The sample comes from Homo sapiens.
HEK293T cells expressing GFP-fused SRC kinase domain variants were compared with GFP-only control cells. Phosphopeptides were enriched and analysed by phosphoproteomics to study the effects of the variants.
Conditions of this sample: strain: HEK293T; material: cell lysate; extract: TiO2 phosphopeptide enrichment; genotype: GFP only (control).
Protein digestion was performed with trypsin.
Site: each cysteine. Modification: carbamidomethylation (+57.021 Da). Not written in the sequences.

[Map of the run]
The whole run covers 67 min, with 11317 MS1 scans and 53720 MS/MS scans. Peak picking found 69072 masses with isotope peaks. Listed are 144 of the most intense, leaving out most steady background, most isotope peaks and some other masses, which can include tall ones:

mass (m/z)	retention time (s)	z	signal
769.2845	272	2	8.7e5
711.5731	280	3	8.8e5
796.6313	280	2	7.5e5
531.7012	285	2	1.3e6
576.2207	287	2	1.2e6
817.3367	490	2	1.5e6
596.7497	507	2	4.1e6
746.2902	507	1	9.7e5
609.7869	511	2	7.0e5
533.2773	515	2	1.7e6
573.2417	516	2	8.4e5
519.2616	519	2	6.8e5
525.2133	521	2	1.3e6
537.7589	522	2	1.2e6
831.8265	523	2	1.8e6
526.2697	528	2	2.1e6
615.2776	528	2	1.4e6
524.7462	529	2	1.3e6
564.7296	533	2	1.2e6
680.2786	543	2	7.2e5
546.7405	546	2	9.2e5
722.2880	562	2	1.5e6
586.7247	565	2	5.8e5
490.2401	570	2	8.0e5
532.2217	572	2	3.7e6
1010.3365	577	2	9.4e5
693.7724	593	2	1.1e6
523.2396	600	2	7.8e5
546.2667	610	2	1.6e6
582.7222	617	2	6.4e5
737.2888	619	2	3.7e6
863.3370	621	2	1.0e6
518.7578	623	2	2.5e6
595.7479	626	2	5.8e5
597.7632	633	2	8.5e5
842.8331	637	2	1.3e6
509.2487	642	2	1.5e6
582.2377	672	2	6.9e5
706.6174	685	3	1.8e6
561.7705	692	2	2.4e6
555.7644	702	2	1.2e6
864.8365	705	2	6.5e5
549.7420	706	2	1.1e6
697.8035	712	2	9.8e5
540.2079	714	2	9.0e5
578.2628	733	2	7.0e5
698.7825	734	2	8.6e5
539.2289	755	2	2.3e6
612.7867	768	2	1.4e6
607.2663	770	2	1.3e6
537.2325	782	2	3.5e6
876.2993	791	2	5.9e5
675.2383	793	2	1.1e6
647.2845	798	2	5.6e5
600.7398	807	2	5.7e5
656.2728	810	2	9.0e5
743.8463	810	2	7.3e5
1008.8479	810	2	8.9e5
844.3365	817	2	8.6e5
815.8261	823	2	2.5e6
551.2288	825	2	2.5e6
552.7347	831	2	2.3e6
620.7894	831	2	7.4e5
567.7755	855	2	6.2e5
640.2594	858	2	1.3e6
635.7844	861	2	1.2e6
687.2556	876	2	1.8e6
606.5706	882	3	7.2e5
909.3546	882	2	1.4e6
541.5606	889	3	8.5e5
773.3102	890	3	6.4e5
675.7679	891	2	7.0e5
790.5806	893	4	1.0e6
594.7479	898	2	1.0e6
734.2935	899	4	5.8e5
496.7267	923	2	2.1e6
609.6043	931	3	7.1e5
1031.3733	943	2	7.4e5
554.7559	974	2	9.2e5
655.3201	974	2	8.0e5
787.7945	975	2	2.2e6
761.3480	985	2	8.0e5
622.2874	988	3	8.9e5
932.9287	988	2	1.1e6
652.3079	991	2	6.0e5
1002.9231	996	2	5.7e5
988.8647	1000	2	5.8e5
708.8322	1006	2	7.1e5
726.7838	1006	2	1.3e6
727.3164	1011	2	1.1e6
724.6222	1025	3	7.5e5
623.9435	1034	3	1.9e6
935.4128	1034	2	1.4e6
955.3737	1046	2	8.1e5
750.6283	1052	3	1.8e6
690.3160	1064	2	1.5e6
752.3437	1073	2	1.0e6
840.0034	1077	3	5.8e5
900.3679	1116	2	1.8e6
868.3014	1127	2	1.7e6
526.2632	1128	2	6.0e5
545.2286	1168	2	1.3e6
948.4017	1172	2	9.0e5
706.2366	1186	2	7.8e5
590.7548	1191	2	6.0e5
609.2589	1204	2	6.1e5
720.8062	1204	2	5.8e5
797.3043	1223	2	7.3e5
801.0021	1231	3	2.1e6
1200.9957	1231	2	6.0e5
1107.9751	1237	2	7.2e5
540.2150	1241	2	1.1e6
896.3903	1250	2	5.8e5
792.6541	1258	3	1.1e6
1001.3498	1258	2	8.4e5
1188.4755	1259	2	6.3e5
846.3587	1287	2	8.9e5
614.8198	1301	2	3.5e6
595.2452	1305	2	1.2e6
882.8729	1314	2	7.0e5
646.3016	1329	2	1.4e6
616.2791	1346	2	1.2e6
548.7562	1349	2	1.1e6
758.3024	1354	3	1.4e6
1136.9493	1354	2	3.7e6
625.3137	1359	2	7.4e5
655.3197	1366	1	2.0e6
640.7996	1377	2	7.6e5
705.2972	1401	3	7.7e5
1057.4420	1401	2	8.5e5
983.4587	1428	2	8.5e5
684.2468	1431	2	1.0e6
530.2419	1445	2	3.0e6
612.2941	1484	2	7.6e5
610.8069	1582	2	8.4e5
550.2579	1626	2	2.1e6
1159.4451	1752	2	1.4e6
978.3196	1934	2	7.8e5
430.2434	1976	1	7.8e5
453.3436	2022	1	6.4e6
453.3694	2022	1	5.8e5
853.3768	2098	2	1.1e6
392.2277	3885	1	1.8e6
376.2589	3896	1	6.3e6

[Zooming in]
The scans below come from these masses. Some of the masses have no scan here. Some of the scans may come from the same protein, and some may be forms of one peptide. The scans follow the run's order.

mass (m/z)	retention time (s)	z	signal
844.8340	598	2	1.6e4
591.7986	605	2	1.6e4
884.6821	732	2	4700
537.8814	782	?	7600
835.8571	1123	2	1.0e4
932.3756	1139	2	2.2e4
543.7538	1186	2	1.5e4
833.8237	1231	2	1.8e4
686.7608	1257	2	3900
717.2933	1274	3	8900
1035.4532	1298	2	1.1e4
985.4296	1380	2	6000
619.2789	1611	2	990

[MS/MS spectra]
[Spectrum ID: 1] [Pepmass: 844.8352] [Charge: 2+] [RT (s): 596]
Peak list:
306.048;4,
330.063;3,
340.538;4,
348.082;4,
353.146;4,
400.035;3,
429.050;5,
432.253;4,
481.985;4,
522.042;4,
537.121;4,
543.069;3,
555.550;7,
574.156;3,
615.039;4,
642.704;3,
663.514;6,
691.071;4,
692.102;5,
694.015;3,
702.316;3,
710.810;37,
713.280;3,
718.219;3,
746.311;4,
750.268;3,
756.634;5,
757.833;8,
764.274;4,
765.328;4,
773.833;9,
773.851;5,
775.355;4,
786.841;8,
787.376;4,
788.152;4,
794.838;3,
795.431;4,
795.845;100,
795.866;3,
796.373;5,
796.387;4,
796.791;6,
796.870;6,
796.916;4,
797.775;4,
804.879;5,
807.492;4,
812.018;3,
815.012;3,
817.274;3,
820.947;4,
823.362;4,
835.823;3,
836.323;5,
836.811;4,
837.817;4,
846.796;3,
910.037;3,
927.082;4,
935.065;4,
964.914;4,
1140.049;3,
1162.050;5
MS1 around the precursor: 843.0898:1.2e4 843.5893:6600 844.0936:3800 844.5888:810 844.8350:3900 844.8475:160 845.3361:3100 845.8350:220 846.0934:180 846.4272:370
Ions assigned: parent-H3PO4 2+ at 795.845, y12 2+ at 710.810, parent-NH3 2+ at 836.323, y6 at 775.355, y3 at 432.253, parent-H2O 2+ at 835.823
Best candidate: TS(ph)PEMSNSNNDERK
How sure: 0.50
Competing matches: T(ph)SPEMSNSNNDERK 0.10
Localization is not certain.
Source protein: Telomere-associated protein RIF1 (RIF1, Q5UIP0), if the peptide is right

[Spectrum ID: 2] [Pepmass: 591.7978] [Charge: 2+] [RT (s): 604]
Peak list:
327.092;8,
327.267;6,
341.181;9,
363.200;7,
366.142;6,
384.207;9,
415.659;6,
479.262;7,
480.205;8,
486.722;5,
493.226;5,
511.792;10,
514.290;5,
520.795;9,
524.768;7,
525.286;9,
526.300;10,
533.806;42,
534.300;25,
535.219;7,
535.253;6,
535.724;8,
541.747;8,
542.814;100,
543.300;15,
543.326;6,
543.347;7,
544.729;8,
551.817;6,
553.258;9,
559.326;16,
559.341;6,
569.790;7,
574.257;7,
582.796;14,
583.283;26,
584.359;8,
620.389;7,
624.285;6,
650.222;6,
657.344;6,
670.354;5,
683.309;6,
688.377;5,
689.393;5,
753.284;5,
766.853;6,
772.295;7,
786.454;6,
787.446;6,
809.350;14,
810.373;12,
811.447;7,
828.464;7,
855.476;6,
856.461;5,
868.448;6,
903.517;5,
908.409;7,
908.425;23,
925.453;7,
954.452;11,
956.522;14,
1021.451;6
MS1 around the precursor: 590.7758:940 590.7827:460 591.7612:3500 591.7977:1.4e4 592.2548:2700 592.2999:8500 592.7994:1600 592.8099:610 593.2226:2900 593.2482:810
Ions assigned: parent-H3PO4 2+ at 542.814, parent-NH3 2+ at 583.283, b8 at 908.425, y5 at 559.326, parent-H2O 2+ at 582.796, y9-H3PO4 at 956.522, b7 at 809.350, b5-H3PO4 at 526.300, b5 at 624.285, y7 at 786.454, y8-H3PO4 at 855.476, y6-NH3 at 670.354
Best candidate: KTS(ph)VQGQVQK
How sure: 0.85
Competing matches: KT(ph)SVQGQVQK 0.15
Localization is not certain.
Source protein: BMP-2-inducible protein kinase (BMP2K, Q9NSY1)

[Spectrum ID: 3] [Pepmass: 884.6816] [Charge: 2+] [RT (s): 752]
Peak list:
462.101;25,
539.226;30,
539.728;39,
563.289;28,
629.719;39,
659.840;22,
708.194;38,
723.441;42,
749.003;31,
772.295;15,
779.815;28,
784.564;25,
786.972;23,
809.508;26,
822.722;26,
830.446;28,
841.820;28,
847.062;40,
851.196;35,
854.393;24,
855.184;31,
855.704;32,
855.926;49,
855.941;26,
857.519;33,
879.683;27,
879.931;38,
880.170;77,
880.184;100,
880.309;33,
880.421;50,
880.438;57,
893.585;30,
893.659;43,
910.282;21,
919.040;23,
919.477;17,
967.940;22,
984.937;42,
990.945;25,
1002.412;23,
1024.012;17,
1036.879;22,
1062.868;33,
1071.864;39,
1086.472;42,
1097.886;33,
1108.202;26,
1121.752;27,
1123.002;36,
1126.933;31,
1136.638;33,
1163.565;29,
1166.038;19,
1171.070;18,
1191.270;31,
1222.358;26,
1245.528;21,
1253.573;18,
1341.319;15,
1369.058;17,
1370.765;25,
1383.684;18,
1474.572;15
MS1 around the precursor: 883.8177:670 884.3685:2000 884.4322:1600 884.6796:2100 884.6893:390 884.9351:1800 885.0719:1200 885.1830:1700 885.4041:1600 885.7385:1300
Ions assigned: no assignments
Best candidate: no confident match

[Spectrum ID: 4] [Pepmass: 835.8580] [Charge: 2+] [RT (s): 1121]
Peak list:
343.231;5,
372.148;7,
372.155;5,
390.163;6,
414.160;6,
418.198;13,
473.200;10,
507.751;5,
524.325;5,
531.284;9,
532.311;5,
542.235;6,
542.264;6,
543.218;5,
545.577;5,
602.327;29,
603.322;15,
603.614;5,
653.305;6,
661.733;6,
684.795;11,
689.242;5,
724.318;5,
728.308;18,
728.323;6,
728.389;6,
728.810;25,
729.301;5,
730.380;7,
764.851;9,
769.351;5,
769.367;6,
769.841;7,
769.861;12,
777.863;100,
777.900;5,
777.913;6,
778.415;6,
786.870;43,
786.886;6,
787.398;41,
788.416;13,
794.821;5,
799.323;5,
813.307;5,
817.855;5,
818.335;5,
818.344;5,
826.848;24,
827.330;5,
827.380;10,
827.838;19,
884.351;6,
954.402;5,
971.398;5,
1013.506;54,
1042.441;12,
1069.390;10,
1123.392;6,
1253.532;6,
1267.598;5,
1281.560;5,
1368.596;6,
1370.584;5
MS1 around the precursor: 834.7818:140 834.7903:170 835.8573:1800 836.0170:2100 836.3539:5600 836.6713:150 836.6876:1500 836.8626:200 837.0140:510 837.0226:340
Ions assigned: y9 at 1013.506, parent-H3PO4 2+ at 786.870, y7 at 787.398, y5 at 602.327, y13 2+ iso1 at 728.810, parent-H2O 2+ at 826.848, y13 2+ at 728.308, y3 at 418.198, b11-H3PO4 at 1042.441, y12 2+ at 684.795, b10 at 1069.390, b5-H2O at 473.200, y4 at 531.284, y6 at 730.380, y12 at 1368.596, b4 at 390.163, b11-NH3 at 1123.392, parent-NH3 2+ at 827.330, y11 at 1281.560, b10-H3PO4 at 971.398, b4-H2O at 372.155
Best candidate: SQSSTS(ph)PEGQALENR
How sure: 0.85
Competing matches: SQSST(ph)SPEGQALENR 0.10
Localization is not certain.
Source protein: SH3 domain-binding protein 5 (SH3BP5, O60239)

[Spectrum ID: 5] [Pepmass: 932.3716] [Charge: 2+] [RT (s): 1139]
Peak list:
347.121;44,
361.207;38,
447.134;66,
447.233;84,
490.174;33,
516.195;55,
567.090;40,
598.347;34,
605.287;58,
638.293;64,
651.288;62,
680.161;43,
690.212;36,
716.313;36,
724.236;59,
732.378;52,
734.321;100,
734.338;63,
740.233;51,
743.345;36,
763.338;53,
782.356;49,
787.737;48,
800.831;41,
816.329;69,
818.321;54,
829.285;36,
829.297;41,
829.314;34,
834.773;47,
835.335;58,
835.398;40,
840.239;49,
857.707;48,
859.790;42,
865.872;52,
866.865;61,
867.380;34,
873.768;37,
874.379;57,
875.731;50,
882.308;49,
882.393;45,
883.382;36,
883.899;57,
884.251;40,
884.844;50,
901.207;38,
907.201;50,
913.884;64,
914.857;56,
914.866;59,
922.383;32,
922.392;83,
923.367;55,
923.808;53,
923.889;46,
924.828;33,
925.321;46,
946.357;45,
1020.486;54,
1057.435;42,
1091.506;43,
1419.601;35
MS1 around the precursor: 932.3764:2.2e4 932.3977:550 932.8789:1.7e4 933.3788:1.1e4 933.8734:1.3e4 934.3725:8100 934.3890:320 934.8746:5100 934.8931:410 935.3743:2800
Ions assigned: y6 at 734.321, y5 at 605.287, b5-H3PO4 at 516.195, parent-H2O 2+ at 923.367, b8-H3PO4 at 818.321, y3 at 361.207, y6-H2O at 716.313, parent-H3PO4 2+ at 883.382
Best candidate: ESTES(ph)SNTTIEDEDVK
How sure: 0.40
Competing matches: ESTESSNTT(ph)IEDEDVK 0.20; ESTESSNT(ph)TIEDEDVK 0.10; ESTESS(ph)NTTIEDEDVK 0.10
Localization is not certain.
Source protein: Calcium/calmodulin-dependent protein kinase type II subunit delta (CAMK2D, Q13557), if the peptide is right

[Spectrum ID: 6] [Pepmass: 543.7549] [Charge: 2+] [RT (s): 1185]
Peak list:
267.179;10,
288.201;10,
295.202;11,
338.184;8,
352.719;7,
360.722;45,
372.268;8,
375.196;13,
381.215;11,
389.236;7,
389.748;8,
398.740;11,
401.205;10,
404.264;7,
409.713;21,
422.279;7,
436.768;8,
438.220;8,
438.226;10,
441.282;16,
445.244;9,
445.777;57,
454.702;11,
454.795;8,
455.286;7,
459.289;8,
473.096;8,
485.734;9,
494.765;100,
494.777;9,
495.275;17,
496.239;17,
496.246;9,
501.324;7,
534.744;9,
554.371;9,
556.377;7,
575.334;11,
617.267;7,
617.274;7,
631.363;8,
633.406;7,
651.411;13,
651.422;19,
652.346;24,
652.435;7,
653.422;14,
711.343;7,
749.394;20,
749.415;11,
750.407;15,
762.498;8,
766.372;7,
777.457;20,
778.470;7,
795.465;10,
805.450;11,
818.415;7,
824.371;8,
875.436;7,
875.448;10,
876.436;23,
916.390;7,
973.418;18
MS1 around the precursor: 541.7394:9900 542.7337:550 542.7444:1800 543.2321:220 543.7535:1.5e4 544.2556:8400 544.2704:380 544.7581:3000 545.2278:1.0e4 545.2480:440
Ions assigned: parent-H3PO4 2+ at 494.765, y5 at 652.346, y7-H3PO4 2+ at 409.713, y6 at 749.394, y6-H3PO4 at 651.422, y8 at 973.418, y4-H3PO4 at 441.282, y6 2+ at 375.196, y8-H3PO4 2+ at 438.226, parent-H2O 2+ at 534.744, y5-H3PO4 at 554.371, y3 at 372.268, b6-H3PO4 at 617.267, y7-H3PO4 at 818.415, y8-H3PO4 at 875.436, y7 at 916.390
Best candidate: IGS(ph)PLS(ph)PKK
How sure: 0.99
Source protein: La-related protein 1B (LARP1B, Q659C4)

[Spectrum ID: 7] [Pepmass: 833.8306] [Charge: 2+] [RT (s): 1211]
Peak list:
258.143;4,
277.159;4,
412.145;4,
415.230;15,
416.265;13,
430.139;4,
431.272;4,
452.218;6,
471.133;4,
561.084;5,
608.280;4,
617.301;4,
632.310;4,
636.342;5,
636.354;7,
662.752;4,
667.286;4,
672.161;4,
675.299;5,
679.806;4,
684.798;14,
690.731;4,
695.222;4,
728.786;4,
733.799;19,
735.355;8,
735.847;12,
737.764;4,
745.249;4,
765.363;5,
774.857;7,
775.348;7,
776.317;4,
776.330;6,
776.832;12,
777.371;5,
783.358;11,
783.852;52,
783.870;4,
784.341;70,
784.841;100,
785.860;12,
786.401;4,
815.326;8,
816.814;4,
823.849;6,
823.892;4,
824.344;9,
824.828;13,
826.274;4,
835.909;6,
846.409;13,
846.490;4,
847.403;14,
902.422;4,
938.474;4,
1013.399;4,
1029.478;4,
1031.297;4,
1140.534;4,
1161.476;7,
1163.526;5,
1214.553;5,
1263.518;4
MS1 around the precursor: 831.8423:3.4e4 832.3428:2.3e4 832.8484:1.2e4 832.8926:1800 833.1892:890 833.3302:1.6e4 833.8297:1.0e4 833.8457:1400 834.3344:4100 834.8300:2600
Ions assigned: parent-H3PO4 2+ at 784.841, y13 2+ at 733.799, y13-H3PO4 2+ at 684.798, parent-H2O 2+ at 824.828, y3 at 416.265, y5 at 636.342, y8 at 938.474, b4-H2O at 430.139, b10 at 1031.297, b8-H3PO4 at 745.249, b6 at 672.161
Best candidate: AESCGS(ph)GNSTGYQIR
How sure: 0.65
Competing matches: AES(ph)CGSGNSTGYQIR 0.15; AESCGSGNS(ph)TGYQIR 0.05
Localization is not certain.
Source protein: ATP-dependent DNA/RNA helicase DHX36 (DHX36, Q9H2U1)

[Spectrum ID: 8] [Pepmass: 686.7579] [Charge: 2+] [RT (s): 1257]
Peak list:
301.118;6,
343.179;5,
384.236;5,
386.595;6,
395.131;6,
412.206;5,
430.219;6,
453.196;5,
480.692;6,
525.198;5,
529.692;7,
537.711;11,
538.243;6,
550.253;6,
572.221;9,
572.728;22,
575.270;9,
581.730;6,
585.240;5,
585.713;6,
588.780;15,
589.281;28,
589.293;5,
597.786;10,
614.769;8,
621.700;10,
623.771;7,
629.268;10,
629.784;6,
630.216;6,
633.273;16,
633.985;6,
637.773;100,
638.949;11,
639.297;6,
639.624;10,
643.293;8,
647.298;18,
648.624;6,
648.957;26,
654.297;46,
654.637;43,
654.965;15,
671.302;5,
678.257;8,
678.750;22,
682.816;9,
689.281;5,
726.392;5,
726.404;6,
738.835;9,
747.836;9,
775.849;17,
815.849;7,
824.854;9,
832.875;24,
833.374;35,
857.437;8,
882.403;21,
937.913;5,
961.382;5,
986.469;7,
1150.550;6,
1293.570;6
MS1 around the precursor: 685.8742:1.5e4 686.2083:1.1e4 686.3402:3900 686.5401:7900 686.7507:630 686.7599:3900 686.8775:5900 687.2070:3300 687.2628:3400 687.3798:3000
Ions assigned: parent-H3PO4 2+ at 637.773, b8 2+ at 537.711, b9-H3PO4 2+ at 572.221, parent-NH3 2+ at 678.257, b3 at 430.219, y3-H2O at 395.131, b7 2+ at 480.692, b3-H2O at 412.206
Best candidate: WRSPS(ph)HENS(ph)I
How sure: 0.45
Competing matches: WRS(ph)PSHENS(ph)I 0.45
Localization is not certain.
Source protein: Telomere-associated protein RIF1 (RIF1, Q5UIP0)

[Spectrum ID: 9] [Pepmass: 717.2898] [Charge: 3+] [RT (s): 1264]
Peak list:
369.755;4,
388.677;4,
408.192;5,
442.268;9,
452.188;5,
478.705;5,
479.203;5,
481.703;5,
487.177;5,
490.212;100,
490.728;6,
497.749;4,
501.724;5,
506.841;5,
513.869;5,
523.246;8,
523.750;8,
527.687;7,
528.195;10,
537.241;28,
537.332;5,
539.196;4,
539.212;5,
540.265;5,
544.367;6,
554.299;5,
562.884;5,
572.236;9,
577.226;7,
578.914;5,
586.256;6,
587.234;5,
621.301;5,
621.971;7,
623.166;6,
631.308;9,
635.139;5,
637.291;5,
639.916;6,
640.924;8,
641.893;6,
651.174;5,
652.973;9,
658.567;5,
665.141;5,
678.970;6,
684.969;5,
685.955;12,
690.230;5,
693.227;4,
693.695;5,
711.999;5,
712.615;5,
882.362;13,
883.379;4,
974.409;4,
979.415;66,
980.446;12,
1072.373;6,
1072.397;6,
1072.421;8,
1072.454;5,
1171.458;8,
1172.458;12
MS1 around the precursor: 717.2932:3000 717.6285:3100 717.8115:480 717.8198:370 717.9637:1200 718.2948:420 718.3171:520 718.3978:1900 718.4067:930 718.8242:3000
Ions assigned: y9 2+ at 490.212, y9 at 979.415, b10-H3PO4 2+ at 537.241, y8 at 882.362, b10 iso1 at 1172.458, y4 at 442.268, b10 at 1171.458, b10-H2O 2+ at 577.226, b9 at 1072.397, y9-NH3 2+ at 481.703, b8-H3PO4 2+ at 452.188, b9-H3PO4 at 974.409, b4 at 539.196
Best candidate: RS(ph)SQPS(ph)PTAVPASDS(ph)PPTK
How sure: 0.25
Competing matches: RSS(ph)QPS(ph)PTAVPASDS(ph)PPTK 0.25; RSSQPS(ph)PT(ph)AVPASDS(ph)PPTK 0.05; RS(ph)SQPS(ph)PTAVPAS(ph)DSPPTK 0.05
Localization is not certain.
Source protein: MAP7 domain-containing protein 1 (MAP7D1, Q3KQU3), if the peptide is right

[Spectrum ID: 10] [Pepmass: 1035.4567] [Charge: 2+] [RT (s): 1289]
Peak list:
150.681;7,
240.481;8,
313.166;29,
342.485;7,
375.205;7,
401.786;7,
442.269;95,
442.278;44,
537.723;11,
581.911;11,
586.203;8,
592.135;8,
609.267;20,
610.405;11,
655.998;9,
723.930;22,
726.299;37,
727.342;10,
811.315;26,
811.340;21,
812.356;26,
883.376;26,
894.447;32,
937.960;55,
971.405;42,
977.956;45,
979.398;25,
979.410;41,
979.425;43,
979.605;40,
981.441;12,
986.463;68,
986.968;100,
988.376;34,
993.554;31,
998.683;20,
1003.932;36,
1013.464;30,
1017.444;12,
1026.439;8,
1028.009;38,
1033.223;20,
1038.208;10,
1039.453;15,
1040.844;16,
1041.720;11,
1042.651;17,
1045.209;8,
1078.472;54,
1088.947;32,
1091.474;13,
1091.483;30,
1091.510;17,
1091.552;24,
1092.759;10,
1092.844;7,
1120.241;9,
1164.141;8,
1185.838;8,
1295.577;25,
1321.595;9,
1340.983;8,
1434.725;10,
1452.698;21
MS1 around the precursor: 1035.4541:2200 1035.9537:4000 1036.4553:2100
Ions assigned: parent-H3PO4 2+ iso1 at 986.968, y4 at 442.269, parent-H3PO4 2+ at 986.463, y10 at 1078.472, y9 at 979.410, b9-H3PO4 at 894.447, b10 at 1091.483, b3-H2O at 313.166, y7 at 811.315, y5 at 609.267, parent-H2O 2+ at 1026.439
Best candidate: RSSQPS(ph)PTAVPASDS(ph)PPTK
How sure: 0.45
Competing matches: RSS(ph)QPSPTAVPASDS(ph)PPTK 0.20; RSSQPSPT(ph)AVPASDS(ph)PPTK 0.15
Localization is not certain.
Source protein: MAP7 domain-containing protein 1 (MAP7D1, Q3KQU3), if the peptide is right

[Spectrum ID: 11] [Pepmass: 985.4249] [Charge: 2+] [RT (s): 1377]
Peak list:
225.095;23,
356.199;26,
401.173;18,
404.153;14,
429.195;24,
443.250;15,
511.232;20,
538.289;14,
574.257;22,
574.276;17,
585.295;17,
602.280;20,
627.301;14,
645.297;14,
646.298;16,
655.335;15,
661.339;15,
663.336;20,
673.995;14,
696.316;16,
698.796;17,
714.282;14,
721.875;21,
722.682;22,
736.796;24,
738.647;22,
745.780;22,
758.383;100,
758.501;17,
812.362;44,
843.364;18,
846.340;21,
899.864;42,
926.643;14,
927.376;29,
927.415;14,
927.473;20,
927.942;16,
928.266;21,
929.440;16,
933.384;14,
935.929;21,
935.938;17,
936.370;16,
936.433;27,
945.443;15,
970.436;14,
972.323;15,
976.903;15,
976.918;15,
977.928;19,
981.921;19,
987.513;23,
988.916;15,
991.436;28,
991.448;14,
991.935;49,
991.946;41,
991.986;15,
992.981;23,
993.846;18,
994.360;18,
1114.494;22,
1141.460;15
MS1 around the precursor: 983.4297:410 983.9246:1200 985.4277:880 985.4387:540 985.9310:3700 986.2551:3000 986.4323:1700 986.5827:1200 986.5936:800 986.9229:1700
Ions assigned: no assignments
Best candidate: unknown

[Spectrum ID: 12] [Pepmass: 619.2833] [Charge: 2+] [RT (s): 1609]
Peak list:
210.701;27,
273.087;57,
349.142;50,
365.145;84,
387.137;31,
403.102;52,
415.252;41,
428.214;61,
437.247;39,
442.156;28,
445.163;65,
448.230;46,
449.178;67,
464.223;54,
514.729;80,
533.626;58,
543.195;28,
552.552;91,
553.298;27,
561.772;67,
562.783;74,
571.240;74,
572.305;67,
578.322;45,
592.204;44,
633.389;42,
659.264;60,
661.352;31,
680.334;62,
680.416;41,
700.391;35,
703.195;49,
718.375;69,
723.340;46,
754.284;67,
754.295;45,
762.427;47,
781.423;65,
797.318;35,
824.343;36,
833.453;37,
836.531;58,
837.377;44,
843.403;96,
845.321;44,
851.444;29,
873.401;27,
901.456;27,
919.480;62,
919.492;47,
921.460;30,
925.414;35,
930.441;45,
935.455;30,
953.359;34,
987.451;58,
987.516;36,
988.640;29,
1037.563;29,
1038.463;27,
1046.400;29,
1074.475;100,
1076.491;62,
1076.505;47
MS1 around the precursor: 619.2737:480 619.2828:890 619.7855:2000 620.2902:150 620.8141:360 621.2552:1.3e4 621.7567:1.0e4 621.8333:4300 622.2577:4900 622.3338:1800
Ions assigned: y9 at 1074.475, y6 at 843.403, y5 at 680.334, y8 at 987.451, y7 at 930.441, b9-NH3 at 1046.400
Best candidate: YSGSYNDYLR
How sure: 0.90
Source protein: RNA-binding protein 14 (RBM14, Q96PK6)

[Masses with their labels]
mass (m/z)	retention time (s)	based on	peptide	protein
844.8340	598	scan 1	TS(ph)PEMSNSNNDERK (only a guess)	RIF1, if the peptide is right
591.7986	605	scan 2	KTS(ph)VQGQVQK (site uncertain)	BMP2K
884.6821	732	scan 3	unknown	-
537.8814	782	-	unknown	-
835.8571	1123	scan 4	SQSSTS(ph)PEGQALENR (site uncertain)	SH3BP5
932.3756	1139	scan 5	ESTES(ph)SNTTIEDEDVK (only a guess)	CAMK2D, if the peptide is right
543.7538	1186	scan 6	IGS(ph)PLS(ph)PKK	LARP1B
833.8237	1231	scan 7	AESCGS(ph)GNSTGYQIR (site uncertain)	DHX36
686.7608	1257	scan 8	WRSPS(ph)HENS(ph)I (site uncertain)	RIF1
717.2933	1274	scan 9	RS(ph)SQPS(ph)PTAVPASDS(ph)PPTK (only a guess)	MAP7D1, if the peptide is right
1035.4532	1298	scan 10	RSSQPS(ph)PTAVPASDS(ph)PPTK (only a guess)	MAP7D1, if the peptide is right
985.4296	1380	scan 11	unknown	-
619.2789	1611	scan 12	YSGSYNDYLR	RBM14